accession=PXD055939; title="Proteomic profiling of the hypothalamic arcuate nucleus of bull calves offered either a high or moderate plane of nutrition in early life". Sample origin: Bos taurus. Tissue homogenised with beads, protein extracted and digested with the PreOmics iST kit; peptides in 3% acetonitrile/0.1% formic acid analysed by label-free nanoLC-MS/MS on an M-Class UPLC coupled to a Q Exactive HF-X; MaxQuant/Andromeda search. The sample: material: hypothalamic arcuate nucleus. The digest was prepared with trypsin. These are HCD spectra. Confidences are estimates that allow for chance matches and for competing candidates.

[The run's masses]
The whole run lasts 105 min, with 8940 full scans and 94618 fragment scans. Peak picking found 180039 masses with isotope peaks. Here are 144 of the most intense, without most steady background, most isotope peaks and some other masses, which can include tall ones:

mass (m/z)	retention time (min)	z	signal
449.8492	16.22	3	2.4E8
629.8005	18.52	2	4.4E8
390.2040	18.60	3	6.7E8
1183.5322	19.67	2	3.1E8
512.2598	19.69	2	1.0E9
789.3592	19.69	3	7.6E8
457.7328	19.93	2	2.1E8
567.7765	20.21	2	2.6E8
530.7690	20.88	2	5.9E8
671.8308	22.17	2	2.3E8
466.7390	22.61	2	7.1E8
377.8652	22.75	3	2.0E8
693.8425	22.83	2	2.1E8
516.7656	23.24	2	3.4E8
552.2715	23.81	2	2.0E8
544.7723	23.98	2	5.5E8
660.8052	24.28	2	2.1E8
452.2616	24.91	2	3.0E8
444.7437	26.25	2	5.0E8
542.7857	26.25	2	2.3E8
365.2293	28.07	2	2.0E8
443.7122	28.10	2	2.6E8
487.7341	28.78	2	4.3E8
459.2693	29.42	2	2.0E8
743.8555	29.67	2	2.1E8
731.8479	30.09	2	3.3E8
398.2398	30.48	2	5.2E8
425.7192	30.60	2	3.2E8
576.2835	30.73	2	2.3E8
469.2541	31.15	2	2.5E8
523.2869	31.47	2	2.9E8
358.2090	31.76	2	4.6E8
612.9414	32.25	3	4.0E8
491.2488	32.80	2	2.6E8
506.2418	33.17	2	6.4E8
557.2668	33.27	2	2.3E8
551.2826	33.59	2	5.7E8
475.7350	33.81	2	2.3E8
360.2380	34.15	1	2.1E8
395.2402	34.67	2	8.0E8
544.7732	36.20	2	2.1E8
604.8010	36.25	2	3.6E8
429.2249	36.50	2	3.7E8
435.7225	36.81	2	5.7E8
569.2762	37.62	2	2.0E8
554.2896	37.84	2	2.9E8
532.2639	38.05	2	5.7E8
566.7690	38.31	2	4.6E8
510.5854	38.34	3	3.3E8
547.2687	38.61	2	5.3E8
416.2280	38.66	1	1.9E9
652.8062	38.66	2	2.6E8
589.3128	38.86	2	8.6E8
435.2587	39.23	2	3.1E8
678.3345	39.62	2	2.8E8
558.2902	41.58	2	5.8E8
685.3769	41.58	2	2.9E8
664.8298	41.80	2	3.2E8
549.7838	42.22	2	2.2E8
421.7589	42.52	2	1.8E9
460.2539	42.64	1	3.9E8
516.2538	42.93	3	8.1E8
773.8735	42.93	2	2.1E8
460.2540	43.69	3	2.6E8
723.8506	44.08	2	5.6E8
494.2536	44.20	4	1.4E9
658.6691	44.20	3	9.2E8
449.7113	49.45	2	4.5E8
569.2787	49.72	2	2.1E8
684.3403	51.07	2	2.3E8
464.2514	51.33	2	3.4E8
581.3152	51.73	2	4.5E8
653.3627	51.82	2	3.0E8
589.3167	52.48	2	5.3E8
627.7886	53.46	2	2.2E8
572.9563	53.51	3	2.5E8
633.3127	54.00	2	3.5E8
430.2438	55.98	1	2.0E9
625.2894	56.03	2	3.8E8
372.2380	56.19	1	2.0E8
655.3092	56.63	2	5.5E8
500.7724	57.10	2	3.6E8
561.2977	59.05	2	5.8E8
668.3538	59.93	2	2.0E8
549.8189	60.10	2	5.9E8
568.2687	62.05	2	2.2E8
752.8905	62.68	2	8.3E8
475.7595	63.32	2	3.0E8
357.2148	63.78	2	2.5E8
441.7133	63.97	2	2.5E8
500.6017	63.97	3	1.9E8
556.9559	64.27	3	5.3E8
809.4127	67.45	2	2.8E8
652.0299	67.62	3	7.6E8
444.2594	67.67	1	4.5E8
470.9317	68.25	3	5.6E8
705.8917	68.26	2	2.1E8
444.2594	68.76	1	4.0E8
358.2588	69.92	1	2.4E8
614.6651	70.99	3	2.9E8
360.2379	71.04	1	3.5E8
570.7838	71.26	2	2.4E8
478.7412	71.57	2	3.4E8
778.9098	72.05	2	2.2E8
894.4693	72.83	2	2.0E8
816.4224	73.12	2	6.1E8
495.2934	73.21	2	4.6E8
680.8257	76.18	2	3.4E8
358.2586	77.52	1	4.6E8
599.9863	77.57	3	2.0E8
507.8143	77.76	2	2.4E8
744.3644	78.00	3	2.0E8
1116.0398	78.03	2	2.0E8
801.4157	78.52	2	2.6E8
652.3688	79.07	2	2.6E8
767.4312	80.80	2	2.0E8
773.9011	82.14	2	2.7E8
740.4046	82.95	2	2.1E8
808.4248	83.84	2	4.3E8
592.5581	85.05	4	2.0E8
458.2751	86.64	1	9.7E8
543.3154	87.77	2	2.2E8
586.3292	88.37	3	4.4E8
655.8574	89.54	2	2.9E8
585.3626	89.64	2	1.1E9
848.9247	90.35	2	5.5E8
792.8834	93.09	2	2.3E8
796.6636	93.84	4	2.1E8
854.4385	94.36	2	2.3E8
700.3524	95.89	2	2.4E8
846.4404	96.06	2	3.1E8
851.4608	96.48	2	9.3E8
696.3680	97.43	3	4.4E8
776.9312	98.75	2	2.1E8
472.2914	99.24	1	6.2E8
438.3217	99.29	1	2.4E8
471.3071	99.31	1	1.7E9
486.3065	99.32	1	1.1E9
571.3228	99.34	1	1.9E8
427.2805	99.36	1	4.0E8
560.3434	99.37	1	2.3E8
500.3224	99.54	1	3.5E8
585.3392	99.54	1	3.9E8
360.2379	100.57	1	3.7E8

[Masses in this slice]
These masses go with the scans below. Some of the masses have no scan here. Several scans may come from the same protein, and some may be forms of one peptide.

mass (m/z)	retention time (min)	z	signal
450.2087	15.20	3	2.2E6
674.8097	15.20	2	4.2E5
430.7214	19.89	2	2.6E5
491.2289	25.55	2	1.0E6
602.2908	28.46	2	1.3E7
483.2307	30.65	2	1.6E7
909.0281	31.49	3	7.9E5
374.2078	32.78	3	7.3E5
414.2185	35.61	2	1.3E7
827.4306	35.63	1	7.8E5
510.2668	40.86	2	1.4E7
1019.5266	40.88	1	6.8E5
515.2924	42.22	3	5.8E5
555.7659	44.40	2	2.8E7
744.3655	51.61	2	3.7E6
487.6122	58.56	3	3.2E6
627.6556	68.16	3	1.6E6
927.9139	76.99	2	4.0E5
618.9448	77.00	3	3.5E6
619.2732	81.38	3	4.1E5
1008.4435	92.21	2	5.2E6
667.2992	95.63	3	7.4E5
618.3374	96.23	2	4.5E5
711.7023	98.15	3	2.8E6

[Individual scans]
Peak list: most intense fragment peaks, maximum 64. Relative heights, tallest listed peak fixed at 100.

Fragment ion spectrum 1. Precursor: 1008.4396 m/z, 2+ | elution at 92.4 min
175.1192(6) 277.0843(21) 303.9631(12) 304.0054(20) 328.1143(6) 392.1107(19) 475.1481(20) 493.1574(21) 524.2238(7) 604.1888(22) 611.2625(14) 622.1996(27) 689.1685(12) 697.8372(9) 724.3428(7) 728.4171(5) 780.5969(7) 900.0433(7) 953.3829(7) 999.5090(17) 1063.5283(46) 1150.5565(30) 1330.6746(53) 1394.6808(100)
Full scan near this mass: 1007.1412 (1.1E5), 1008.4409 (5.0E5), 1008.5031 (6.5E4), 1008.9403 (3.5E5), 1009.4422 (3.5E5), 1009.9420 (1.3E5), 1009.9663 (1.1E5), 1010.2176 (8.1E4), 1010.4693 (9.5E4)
Assignments: 175.1192 is y1; 524.2238 is y4; 611.2625 is y5; 724.3428 is y6; 1063.5283 is y9; 1150.5565 is y10; 1394.6808 is y12; 697.8372 is y12(2+); 277.0843 is b2; 392.1107 is b3; 493.1574 is b4; 622.1996 is b5; 1330.6746 is y12-CH4SO; 328.1143 is b3-CH4SO; 475.1481 is b4-H2O; 604.1888 is b5-H2O
Peptide matches:
1. M(+15.99)EDTEPFSPELLSAMM(+15.99)R - 55%
2. M(+15.99)EDTEPFSPELLSAM(+15.99)MR - 45%
The doubt is over which residue is modified.
Source protein: Guanine nucleotide-binding protein G(o) subunit alpha (GNAO1, P08239)

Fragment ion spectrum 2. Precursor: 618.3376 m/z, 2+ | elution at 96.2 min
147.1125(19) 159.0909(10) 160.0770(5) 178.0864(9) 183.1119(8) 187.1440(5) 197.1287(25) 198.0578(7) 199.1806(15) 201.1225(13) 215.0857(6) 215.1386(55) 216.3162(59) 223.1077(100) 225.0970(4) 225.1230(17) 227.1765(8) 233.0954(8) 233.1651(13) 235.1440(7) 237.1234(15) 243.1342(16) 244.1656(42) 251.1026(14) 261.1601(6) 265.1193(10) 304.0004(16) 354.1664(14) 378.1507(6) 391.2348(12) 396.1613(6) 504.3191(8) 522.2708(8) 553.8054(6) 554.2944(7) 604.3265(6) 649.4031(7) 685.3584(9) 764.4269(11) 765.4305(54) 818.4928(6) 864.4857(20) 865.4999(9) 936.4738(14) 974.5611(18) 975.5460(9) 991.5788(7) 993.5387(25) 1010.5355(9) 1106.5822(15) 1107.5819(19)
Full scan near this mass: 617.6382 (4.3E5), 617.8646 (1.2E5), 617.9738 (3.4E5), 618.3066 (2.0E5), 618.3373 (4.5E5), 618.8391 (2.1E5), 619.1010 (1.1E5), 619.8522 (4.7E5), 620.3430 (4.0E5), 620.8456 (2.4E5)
Assignments: 147.1125 is y1; 244.1656 is y2; 391.2348 is y3; 504.3191 is y4; 765.4305 is y7; 993.5387 is y9; 243.1342 is b2; 225.1230 is b2-H2O; 354.1664 is b3-H2O; 215.1386 is a2
Peptide matches:
1. EIEVGGFLFPK - 99%
Source protein: Cytochrome P450 family 27 subfamily A member 1 (CYP27A1, F6QQE8)

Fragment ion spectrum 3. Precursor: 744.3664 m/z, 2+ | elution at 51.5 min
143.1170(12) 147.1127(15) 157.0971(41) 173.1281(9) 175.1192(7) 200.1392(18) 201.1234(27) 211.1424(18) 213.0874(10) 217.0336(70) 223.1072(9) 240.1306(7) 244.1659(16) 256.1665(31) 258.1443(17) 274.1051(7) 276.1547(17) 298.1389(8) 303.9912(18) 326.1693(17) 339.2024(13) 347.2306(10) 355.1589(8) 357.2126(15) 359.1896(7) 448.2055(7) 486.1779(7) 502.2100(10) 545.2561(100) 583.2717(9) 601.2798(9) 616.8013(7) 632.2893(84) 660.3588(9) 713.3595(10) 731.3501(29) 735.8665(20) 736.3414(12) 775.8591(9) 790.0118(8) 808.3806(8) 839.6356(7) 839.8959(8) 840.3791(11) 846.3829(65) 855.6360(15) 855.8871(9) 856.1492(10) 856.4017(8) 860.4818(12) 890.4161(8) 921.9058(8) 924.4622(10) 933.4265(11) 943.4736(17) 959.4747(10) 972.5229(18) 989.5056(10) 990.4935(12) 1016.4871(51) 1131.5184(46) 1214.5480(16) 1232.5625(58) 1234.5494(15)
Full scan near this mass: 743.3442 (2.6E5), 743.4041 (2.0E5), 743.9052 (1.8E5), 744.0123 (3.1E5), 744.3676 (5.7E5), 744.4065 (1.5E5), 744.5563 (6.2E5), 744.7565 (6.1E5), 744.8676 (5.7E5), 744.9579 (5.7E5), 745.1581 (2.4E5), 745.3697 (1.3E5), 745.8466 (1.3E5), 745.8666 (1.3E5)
Assignments: 147.1127 is y1; 276.1547 is y2; 448.2055 is y4; 545.2561 is y5; 632.2893 is y6; 731.3501 is y7; 846.3829 is y8; 959.4747 is y9; 1016.4871 is y10; 1131.5184 is y11; 1232.5625 is y12; 157.0971 is b2; 256.1665 is b3; 357.2126 is b4; 943.4736 is b10; 258.1443 is y2-H2O; 1214.5480 is y12-H2O; 339.2024 is b4-H2O; 173.1281 is internal VT-CO; 201.1234 is internal VT; 274.1051 is internal TN(+0.98)G
Peptide matches:
1. GVVTN(+0.98)GLDVSPGDEK - 99%
Source protein: Neurofilament medium polypeptide (NEFM, O77788)

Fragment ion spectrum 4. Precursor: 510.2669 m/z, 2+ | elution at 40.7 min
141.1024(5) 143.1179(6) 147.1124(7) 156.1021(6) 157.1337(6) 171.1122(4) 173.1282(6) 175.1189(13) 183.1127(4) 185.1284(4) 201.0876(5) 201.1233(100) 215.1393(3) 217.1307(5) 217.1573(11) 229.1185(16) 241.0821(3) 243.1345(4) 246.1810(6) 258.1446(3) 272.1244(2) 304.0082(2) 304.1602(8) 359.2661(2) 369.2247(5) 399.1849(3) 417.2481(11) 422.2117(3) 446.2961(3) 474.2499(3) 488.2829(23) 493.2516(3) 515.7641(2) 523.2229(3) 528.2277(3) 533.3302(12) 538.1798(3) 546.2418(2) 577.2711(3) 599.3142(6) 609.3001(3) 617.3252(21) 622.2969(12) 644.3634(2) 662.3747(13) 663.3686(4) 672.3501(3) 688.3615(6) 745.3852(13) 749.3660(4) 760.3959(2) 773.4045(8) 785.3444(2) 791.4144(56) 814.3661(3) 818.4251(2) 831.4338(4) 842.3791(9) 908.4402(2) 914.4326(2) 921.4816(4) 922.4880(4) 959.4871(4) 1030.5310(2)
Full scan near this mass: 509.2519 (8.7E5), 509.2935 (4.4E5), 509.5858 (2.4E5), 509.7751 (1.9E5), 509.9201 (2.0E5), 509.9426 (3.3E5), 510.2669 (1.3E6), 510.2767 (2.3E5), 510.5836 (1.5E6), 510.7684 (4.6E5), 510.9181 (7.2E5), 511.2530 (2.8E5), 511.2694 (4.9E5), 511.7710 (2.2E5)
Assignments: 147.1124 is y1; 246.1810 is y2; 359.2661 is y3; 446.2961 is y4; 533.3302 is y5; 662.3747 is y6; 791.4144 is y7; 229.1185 is b2; 215.1393 is y4-NH3(2+); 644.3634 is y6-H2O; 773.4045 is y7-H2O; 201.1233 is a2; 243.1345 is internal IE
Peptide matches:
1. DIEESSLVK - 99%
Source protein: Neurofilament medium polypeptide (NEFM, O77788)
Likely also present: VGGHAAEYGAEALER (3+, m/z 510.58): 175.1189 is y1; 304.1602 is y2; 417.2481 is y3; 422.2117 is b5; 488.2829 is y4; 493.2516 is b6; 617.3252 is y5; 622.2969 is b7; 688.3615 is y6; 745.3852 is y7; 842.3791 is b9

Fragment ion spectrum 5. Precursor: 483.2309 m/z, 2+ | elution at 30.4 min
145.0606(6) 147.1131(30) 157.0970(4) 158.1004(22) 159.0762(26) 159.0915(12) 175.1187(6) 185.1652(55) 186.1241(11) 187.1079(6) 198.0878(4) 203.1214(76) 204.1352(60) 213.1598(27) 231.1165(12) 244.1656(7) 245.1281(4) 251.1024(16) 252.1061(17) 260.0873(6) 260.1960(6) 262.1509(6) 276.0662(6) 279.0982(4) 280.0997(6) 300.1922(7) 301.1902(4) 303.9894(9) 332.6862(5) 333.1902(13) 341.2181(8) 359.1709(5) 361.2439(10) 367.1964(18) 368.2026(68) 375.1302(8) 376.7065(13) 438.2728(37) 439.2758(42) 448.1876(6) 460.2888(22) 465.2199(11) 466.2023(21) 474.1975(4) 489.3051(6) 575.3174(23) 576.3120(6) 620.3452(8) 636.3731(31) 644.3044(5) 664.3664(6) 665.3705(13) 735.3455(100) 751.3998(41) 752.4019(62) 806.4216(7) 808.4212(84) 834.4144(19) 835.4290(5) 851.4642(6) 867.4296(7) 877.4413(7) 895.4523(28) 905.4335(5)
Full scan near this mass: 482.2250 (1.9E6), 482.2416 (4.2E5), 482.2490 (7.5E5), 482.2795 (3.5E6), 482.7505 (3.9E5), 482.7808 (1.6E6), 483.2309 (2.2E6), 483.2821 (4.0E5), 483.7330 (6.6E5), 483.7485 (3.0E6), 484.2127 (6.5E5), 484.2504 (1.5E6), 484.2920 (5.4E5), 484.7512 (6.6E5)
Assignments: 175.1187 is y1; 262.1509 is y2; 460.2888 is y4; 575.3174 is y5; 735.3455 is y6; 834.4144 is y7; 231.1165 is b2; 359.1709 is y6-H2O(2+); 203.1214 is a2
Peptide matches:
1. MVC(+57.02)DVVSR - 99%
Source protein: Guanine nucleotide-binding protein G(o) subunit alpha (GNAO1, P08239)
Likely also present: ASGDFQTIK (2+, m/z 483.75): 147.1131 is y1; 159.0762 is b2; 260.1960 is y2; 361.2439 is y3; 489.3051 is y4; 636.3731 is y5; 751.3998 is y6; 808.4212 is y7; 895.4523 is y8

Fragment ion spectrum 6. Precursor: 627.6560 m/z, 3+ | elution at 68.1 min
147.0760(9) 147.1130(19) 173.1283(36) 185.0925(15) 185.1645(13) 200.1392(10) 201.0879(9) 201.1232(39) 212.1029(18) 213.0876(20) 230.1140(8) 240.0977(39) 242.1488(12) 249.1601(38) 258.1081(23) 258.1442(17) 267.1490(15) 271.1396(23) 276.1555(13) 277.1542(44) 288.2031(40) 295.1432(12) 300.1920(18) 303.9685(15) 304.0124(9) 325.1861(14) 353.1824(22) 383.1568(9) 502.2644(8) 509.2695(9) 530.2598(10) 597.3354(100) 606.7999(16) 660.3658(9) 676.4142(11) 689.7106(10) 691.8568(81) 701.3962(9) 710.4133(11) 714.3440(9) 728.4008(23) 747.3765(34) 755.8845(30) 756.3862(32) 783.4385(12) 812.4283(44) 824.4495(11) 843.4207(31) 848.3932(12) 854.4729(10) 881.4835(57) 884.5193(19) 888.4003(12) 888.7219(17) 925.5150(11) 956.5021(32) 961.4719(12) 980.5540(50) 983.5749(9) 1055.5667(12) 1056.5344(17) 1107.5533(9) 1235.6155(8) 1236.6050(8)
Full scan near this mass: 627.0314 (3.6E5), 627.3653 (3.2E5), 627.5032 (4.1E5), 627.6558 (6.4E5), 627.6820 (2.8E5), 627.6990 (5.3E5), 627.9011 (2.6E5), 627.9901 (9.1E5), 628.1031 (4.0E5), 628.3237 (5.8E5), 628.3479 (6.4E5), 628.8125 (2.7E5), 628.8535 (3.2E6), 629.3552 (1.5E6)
Assignments: 147.1130 is y1; 276.1555 is y2; 606.7999 is y10(2+); 691.8568 is y12(2+); 755.8845 is y13(2+); 812.4283 is y14(2+); 258.1081 is b2; 258.1442 is y2-H2O; 747.3765 is y13-NH3(2+); 240.0977 is b2-H2O; 353.1824 is b3-H2O; 230.1140 is a2; 756.3862 is y13(2+)+i
Peptide matches:
1. EQIQGLNDRFAGYIEK - 55%
2. EQLQGLNDRFAGYIEK - 30%
The I/L forms fit the peaks equally well.
Source protein: Neurofilament medium polypeptide (NEFM, O77788)

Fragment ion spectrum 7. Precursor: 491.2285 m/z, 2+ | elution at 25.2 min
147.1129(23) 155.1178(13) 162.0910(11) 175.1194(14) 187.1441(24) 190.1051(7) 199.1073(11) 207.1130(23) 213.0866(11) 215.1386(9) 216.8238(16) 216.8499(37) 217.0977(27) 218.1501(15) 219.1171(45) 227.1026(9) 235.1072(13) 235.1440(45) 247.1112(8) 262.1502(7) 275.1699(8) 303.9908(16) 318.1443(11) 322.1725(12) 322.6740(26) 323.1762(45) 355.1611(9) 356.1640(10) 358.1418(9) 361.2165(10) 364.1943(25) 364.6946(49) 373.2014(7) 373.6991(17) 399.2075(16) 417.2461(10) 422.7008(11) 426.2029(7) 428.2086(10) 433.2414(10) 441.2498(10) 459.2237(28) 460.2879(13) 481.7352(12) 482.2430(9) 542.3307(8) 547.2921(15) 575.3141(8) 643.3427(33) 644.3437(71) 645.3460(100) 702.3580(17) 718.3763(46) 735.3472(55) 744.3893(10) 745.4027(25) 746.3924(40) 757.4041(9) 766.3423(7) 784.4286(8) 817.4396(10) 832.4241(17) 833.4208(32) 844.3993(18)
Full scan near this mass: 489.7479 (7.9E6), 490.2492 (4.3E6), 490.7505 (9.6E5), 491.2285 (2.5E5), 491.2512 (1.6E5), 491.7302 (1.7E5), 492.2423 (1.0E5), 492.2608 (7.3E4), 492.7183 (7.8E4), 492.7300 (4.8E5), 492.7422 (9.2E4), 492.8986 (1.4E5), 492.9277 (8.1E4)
Relative to scan 5, the neutral mass is about 16.00 Da heavier. Recurring here: that scan's y1, y2, y4, y5 and y6. Shifted by that mass: scan 5's b2 to 247.1112.
Assignments: 175.1194 is y1; 262.1502 is y2; 361.2165 is y3; 460.2879 is y4; 575.3141 is y5; 735.3472 is y6; 247.1112 is b2; 219.1171 is a2
Peptide matches:
1. M(+15.99)VC(+57.02)DVVSR - 90%
Source protein: Guanine nucleotide-binding protein G(o) subunit alpha (GNAO1, P08239)

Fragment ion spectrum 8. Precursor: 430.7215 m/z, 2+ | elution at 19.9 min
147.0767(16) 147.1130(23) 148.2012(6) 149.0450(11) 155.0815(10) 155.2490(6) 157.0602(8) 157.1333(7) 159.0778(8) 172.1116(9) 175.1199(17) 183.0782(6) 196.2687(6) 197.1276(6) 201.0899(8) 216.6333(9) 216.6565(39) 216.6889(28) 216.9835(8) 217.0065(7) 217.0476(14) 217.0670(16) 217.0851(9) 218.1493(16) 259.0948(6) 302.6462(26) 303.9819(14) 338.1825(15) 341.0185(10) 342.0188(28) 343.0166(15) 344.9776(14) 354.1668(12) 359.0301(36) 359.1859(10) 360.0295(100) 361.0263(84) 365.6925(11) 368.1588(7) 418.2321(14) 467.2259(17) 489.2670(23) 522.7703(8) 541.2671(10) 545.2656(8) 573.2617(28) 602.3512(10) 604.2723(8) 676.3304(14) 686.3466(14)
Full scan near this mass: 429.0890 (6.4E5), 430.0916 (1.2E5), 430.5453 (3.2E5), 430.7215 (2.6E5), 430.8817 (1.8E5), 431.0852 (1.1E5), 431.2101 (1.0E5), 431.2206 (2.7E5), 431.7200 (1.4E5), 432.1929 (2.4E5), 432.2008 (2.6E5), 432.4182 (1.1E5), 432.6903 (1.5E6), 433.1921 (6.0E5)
Assignments: 147.1130 is y1; 218.1493 is y2; 418.2321 is y4; 489.2670 is y5; 602.3512 is y6; 259.0948 is b2; 354.1668 is b3-H2O
Peptide matches:
1. EELAAEAK - 90%
Source protein: Neurofilament medium polypeptide (NEFM, O77788)

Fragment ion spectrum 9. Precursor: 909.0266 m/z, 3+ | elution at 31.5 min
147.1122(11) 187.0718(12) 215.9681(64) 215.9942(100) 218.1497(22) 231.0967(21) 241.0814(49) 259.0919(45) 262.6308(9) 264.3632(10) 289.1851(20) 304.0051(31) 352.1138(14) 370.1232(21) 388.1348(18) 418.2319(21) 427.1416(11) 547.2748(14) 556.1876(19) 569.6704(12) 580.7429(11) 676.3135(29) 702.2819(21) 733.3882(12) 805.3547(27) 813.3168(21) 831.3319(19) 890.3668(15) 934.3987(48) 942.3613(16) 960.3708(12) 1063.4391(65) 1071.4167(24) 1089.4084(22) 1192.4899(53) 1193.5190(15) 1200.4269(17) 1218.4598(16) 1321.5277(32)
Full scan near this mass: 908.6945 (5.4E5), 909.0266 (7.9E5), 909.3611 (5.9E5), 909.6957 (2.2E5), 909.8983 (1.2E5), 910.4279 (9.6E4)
Assignments: 147.1122 is y1; 218.1497 is y2; 289.1851 is y3; 418.2319 is y4; 547.2748 is y5; 676.3135 is y6; 805.3547 is y7; 934.3987 is y8; 1063.4391 is y9; 1192.4899 is y10; 1321.5277 is y11; 259.0919 is b2; 388.1348 is b3; 702.2819 is b6; 831.3319 is b7; 960.3708 is b8; 1089.4084 is b9; 1218.4598 is b10; 241.0814 is b2-H2O; 370.1232 is b3-H2O; 427.1416 is b4-H2O; 556.1876 is b5-H2O; 813.3168 is b7-H2O; 942.3613 is b8-H2O; 1071.4167 is b9-H2O; 231.0967 is a2; 187.0718 is internal EG
Peptide matches:
1. EEEGEKEEEEGQEEEEEEEEAAK with an M+1 precursor - 99%
Source protein: Neurofilament medium polypeptide (NEFM, O77788)

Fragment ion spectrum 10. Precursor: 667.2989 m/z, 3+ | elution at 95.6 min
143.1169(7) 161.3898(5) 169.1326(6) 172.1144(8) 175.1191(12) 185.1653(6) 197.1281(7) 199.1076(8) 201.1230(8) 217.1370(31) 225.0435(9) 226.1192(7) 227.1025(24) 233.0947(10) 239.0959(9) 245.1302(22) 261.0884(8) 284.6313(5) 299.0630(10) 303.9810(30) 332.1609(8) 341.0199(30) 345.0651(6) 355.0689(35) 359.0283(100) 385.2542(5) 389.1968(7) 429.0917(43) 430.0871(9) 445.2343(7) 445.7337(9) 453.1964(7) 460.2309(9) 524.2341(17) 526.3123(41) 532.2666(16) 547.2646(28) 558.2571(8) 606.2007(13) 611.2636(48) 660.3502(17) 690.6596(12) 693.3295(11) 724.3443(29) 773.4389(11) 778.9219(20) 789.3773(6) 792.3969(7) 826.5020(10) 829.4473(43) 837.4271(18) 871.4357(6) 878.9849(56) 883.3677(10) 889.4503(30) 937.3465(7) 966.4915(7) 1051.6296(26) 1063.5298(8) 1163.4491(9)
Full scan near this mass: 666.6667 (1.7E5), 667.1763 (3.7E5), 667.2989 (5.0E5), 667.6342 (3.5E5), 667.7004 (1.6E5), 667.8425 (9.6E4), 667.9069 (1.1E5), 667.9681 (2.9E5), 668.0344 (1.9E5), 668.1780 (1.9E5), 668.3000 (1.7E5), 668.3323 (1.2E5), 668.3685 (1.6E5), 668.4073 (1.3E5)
Assignments: 175.1191 is y1; 453.1964 is y3; 227.1025 is y3(2+); 524.2341 is y4; 611.2636 is y5; 724.3443 is y6; 837.4271 is y7; 966.4915 is y8; 1063.5298 is y9; 532.2666 is y9(2+); 261.0884 is b2; 606.2007 is b5; 937.3465 is b8; 1163.4491 is b10; 389.1968 is y3-CH4SO; 460.2309 is y4-CH4SO; 547.2646 is y5-CH4SO; 660.3502 is y6-CH4SO; 233.0947 is a2; 332.1609 is internal PFS; 558.2571 is internal PFSPE
Peptide matches:
1. MEDTEPFSPELLSAMM(+15.99)R - 55%
2. MEDTEPFSPELLSAM(+15.99)MR - 45%
The doubt is over which residue is modified.
Source protein: Guanine nucleotide-binding protein G(o) subunit alpha (GNAO1, P08239)

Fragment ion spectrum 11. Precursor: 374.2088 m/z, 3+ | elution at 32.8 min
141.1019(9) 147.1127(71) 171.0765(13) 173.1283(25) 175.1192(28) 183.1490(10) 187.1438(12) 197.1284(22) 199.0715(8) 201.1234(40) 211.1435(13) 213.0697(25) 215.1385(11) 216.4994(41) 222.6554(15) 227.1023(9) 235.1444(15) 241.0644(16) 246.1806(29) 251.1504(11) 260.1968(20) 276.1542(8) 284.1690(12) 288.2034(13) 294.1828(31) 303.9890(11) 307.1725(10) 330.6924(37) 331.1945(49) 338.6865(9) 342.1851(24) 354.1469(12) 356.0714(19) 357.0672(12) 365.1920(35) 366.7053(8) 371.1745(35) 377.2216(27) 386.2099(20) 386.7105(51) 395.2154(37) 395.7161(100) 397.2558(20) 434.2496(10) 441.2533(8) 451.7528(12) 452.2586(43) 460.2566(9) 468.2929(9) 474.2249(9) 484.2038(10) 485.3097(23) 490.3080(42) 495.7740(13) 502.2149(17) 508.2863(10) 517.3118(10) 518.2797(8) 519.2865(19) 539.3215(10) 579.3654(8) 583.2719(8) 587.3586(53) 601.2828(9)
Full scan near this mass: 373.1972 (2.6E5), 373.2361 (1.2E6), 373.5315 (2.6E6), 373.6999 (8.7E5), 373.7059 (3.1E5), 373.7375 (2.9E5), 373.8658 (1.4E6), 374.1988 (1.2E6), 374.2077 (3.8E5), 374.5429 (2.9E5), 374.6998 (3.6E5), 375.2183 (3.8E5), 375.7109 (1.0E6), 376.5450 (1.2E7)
Assignments: 147.1127 is y1; 284.1690 is y2; 397.2558 is y3; 468.2929 is y4
Peptide matches:
1. NPEIQAALHK - 90%
Source protein: Cytochrome P450 family 27 subfamily A member 1 (CYP27A1, F6QQE8)

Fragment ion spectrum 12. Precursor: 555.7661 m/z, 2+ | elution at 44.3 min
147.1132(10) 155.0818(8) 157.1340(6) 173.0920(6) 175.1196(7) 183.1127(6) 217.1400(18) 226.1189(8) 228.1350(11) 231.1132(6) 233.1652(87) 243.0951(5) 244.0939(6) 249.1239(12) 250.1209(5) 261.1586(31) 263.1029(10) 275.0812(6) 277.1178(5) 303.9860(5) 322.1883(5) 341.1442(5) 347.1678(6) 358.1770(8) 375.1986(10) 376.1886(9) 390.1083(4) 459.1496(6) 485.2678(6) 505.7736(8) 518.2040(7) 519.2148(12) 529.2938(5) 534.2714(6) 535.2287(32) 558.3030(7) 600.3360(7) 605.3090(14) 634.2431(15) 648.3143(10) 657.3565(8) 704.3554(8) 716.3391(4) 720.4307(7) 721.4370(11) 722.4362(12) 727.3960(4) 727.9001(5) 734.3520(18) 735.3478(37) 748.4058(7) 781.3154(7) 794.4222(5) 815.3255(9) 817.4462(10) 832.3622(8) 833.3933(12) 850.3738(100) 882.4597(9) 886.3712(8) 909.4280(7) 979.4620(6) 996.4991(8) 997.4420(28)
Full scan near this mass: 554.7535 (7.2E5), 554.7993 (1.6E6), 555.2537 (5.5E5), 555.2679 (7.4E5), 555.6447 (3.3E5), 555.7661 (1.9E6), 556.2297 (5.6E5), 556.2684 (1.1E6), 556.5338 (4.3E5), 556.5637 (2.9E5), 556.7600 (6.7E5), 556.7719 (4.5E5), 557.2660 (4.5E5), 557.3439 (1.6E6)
Assignments: 147.1132 is y1; 375.1986 is y3; 535.2287 is y4; 648.3143 is y5; 735.3478 is y6; 997.4420 is y8; 261.1586 is b2; 376.1886 is b3; 850.3738 is b7; 518.2040 is y4-NH3; 358.1770 is b3-H2O; 832.3622 is b7-H2O; 233.1652 is a2; 263.1029 is internal FD; 275.0812 is internal C(+57.02)N
Peptide matches:
1. LFDSIC(+57.02)NNK - 99%
Source protein: Guanine nucleotide-binding protein G(o) subunit alpha (GNAO1, P08239) (or a close relative)
Likely also present: TGEHDFGAAFDGDGDR (3+, m/z 556.23): 175.1196 is y1; 347.1678 is y3; 519.2148 is y5; 634.2431 is y6; 781.3154 is y7; 886.3712 is b9

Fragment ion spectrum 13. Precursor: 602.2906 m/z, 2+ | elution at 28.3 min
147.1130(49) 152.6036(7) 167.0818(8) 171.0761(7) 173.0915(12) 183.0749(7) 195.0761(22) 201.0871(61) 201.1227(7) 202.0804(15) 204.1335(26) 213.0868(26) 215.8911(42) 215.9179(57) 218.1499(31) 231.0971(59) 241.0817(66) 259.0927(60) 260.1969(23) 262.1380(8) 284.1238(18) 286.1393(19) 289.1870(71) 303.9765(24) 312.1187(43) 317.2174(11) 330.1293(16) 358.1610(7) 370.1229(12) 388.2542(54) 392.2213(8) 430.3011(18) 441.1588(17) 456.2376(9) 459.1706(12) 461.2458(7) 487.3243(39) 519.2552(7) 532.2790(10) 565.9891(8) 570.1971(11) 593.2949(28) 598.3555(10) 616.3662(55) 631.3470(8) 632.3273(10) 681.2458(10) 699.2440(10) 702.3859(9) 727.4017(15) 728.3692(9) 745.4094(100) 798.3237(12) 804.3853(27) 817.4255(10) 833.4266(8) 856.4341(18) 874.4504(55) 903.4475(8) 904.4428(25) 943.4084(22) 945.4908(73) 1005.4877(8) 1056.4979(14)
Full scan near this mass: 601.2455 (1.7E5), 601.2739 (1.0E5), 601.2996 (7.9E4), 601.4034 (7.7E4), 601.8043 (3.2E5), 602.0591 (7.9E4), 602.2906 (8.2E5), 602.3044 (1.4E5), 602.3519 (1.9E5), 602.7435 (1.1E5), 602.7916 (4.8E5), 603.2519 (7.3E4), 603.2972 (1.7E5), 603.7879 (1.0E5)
Assignments: 147.1130 is y1; 218.1499 is y2; 289.1870 is y3; 388.2542 is y4; 487.3243 is y5; 616.3662 is y6; 745.4094 is y7; 874.4504 is y8; 945.4908 is y9; 259.0927 is b2; 330.1293 is b3; 459.1706 is b4; 201.1227 is y2-NH3; 598.3555 is y6-H2O; 727.4017 is y7-H2O; 856.4341 is y8-H2O; 241.0817 is b2-H2O; 312.1187 is b3-H2O; 441.1588 is b4-H2O; 699.2440 is b6-H2O; 231.0971 is a2; 173.0915 is internal EA-CO; 183.0749 is internal EA-H2O; 201.0871 is internal EA; 358.1610 is internal EEV
Peptide matches:
1. EEAEEEVVAAK - 99%
Source protein: Neurofilament medium polypeptide (NEFM, O77788)

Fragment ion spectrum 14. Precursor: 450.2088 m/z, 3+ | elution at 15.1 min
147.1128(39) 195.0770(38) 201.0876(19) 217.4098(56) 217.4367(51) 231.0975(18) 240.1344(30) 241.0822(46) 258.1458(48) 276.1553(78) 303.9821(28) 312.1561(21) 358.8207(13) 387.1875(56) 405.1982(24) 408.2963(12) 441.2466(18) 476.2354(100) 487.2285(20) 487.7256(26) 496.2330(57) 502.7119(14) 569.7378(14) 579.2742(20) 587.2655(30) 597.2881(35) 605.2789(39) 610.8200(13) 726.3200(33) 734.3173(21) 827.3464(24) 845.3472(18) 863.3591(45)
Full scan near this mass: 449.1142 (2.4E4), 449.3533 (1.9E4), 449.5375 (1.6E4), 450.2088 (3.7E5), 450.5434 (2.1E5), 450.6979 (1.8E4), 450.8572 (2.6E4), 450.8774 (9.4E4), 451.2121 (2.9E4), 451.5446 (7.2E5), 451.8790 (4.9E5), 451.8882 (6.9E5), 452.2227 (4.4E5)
Assignments: 147.1128 is y1; 276.1553 is y2; 405.1982 is y3; 476.2354 is y4; 605.2789 is y5; 734.3173 is y6; 863.3591 is y7; 496.2330 is y8(2+); 258.1458 is y2-H2O; 387.1875 is y3-H2O; 587.2655 is y5-H2O; 845.3472 is y7-H2O; 487.2285 is y8-H2O(2+); 241.0822 is b2-H2O; 597.2881 is b5-H2O; 231.0975 is a2; 201.0876 is internal EA
Peptide matches:
1. EEVKEEEAEEK - 99%
Source protein: Neurofilament medium polypeptide (NEFM, O77788)

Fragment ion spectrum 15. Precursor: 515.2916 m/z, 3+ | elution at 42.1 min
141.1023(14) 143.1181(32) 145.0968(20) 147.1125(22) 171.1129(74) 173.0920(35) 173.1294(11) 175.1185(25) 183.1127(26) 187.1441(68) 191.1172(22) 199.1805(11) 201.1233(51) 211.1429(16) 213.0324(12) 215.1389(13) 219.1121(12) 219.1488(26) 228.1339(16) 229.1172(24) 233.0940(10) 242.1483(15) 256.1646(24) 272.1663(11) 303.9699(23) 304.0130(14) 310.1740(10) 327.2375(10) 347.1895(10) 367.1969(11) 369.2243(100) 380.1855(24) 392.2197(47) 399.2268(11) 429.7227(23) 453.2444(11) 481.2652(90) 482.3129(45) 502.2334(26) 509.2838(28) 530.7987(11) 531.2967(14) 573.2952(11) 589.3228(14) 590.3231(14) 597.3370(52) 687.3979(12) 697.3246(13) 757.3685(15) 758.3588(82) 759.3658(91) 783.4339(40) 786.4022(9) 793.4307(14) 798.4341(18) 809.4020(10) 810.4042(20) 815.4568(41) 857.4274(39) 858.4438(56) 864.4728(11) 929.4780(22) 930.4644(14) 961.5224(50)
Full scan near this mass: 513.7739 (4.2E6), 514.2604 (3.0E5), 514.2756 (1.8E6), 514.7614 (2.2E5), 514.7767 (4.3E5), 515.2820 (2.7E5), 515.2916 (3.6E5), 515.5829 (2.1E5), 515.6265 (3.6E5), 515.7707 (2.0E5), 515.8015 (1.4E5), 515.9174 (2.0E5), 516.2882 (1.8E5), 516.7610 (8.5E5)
Assignments: 147.1125 is y1; 509.2838 is y4; 793.4307 is y7; 864.4728 is y8; 961.5224 is y9; 481.2652 is y9(2+); 530.7987 is y10(2+); 229.1172 is b2; 310.1740 is b3-H2O; 367.1969 is b4-H2O; 201.1233 is a2; 531.2967 is y10(2+)+i
Peptide matches:
1. EVVGVVPAGQVPQHK - 99%
Source protein: Cytochrome P450 family 27 subfamily A member 1 (CYP27A1, F6QQE8)

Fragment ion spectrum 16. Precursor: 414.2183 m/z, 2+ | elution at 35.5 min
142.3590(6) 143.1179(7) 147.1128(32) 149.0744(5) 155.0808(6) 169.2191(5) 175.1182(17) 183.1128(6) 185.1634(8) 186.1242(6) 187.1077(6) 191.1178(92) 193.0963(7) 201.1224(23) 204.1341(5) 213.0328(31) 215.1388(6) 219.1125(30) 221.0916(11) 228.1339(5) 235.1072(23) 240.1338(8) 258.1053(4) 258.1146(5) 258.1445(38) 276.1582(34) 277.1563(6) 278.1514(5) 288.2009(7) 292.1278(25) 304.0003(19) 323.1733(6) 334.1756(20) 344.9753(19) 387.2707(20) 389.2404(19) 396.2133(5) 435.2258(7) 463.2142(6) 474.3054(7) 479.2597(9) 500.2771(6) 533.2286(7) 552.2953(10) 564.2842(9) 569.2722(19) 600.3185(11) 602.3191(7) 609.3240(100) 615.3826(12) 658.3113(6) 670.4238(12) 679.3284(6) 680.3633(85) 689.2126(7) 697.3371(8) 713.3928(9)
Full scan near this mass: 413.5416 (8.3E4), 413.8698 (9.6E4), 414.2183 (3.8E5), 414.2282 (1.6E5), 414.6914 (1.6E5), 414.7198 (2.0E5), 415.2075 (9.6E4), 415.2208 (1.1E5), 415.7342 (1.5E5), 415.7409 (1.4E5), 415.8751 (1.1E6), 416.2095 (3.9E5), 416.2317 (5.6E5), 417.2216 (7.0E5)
Assignments: 147.1128 is y1; 276.1582 is y2; 389.2404 is y3; 552.2953 is y4; 609.3240 is y5; 680.3633 is y6; 219.1125 is b2; 258.1445 is y2-H2O; 191.1178 is a2; 193.0963 is internal GY-CO; 221.0916 is internal GY; 277.1563 is internal YI; 292.1278 is internal AGY; 334.1756 is internal GYI
Peptide matches:
1. FAGYIEK - 99%
Source protein: Neurofilament medium polypeptide (NEFM, O77788)

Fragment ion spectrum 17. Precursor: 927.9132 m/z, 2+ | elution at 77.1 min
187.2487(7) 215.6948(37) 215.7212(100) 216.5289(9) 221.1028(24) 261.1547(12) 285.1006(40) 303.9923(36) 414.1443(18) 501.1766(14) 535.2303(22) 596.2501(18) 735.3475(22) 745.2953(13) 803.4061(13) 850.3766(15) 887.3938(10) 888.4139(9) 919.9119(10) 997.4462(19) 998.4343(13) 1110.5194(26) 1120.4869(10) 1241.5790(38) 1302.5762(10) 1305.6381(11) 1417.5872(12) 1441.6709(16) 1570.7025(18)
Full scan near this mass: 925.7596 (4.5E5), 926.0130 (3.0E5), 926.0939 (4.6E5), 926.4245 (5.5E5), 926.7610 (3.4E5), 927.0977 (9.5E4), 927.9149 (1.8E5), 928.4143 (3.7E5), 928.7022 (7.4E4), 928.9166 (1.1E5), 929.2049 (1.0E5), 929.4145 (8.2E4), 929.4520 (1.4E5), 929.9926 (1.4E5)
Compared with scan 12, this peptide measures about 744.29 Da heavier. Shared peaks include scan 12's y4, y6 and y8. Moved by the same mass: scan 12's b3 to 1120.4869 (b9 here).
Assignments: 261.1547 is y2; 535.2303 is y4; 735.3475 is y6; 850.3766 is y7; 997.4462 is y8; 1110.5194 is y9; 1241.5790 is y10; 1441.6709 is y12; 1570.7025 is y13; 285.1006 is b2; 414.1443 is b3; 501.1766 is b4; 745.2953 is b6; 1120.4869 is b9; 221.1028 is b2-CH4SO; 596.2501 is b5-H2O; 1302.5762 is b11-H2O
Peptide matches:
1. M(+15.99)HESLMLFDSIC(+57.02)NNK - 99%
Source protein: Guanine nucleotide-binding protein G(o) subunit alpha (GNAO1, P08239)

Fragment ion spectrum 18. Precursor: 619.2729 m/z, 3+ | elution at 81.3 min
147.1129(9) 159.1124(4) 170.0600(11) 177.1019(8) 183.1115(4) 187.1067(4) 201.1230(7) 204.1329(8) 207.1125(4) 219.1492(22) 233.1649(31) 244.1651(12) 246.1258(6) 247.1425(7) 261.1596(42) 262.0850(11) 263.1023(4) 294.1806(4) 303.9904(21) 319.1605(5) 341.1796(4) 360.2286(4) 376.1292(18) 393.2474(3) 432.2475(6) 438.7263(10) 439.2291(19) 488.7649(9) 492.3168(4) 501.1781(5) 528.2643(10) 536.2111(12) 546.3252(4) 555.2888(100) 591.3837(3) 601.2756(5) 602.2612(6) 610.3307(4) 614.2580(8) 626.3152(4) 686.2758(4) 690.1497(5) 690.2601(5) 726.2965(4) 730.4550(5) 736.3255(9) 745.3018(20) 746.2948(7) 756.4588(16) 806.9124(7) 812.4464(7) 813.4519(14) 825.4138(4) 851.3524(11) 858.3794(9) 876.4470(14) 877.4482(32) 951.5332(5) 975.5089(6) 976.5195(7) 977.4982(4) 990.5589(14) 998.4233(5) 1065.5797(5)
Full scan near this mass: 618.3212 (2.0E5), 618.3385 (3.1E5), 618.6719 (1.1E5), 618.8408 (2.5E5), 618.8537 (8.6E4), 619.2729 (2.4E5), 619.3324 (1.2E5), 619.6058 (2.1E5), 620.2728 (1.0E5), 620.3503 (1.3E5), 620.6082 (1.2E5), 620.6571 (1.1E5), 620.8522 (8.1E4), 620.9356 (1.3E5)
Compared with scan 17, the neutral mass is about 0.99 Da heavier. The peaks in common include that scan's b4, b6 and y2. Moved by the same mass: that scan's y4 to 536.2111, y6 to 736.3255, y7 to 851.3524, y8 to 998.4233.
Assignments: 147.1129 is y1; 261.1596 is y2; 536.2111 is y4; 736.3255 is y6; 851.3524 is y7; 998.4233 is y8; 501.1781 is b4; 614.2580 is b5; 745.3018 is b6; 858.3794 is b7
Peptide matches:
1. M(+15.99)HESLMLFDSIC(+57.02)N(+0.98)NK - 80%
2. M(+15.99)HESLMLFDSIC(+57.02)NN(+0.98)K - 20%
The doubt is over which residue is modified.
Source protein: Guanine nucleotide-binding protein G(o) subunit alpha (GNAO1, P08239)

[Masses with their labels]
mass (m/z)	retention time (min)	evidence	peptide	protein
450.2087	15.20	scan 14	EEVKEEEAEEK	NEFM
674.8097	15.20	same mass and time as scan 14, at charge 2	EEVKEEEAEEK	NEFM
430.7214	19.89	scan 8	EELAAEAK	NEFM
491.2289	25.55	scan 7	M(+15.99)VC(+57.02)DVVSR	GNAO1
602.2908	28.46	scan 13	EEAEEEVVAAK	NEFM
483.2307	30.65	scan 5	MVC(+57.02)DVVSR	GNAO1
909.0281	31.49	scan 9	EEEGEKEEEEGQEEEEEEEEAAK with an M+1 precursor	NEFM
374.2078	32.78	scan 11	NPEIQAALHK	CYP27A1
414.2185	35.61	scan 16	FAGYIEK	NEFM
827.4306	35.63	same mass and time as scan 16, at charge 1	FAGYIEK	NEFM
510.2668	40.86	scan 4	DIEESSLVK	NEFM
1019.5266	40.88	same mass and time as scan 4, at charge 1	DIEESSLVK	NEFM
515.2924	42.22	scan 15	EVVGVVPAGQVPQHK	CYP27A1
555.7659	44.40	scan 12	LFDSIC(+57.02)NNK	GNAO1 (or a close relative)
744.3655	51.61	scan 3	GVVTN(+0.98)GLDVSPGDEK	NEFM
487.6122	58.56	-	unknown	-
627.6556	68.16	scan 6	EQIQGLNDRFAGYIEK (I or L uncertain)	NEFM
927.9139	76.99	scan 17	M(+15.99)HESLMLFDSIC(+57.02)NNK	GNAO1
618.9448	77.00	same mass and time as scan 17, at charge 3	M(+15.99)HESLMLFDSIC(+57.02)NNK	GNAO1
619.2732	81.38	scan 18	M(+15.99)HESLMLFDSIC(+57.02)N(+0.98)NK (site uncertain)	GNAO1
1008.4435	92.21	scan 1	M(+15.99)EDTEPFSPELLSAMM(+15.99)R (site uncertain)	GNAO1
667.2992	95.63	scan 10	MEDTEPFSPELLSAMM(+15.99)R (site uncertain)	GNAO1
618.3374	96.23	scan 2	EIEVGGFLFPK	CYP27A1
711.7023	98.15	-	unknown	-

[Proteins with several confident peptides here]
- Scans 1, 5, 7, 10, 12, 17 and 18: 4 peptides of Guanine nucleotide-binding protein G(o) subunit alpha (GNAO1, P08239). These scans cover residues 106-130 and 244-258 of its 354 residues. 1 of the peptides could also come from a close relative.
- Scans 2, 11 and 15: 3 peptides of Cytochrome P450 family 27 subfamily A member 1 (CYP27A1, F6QQE8). These scans cover residues 359-383 and 416-426 of its 537 residues.
- Scans 3, 4, 6, 8, 9, 13, 14 and 16: 8 peptides of Neurofilament medium polypeptide (NEFM, O77788). These scans cover residues 103-118, 209-217, 487-497, 501-511, 524-546, 604-611 and 838-852 of its 926 residues.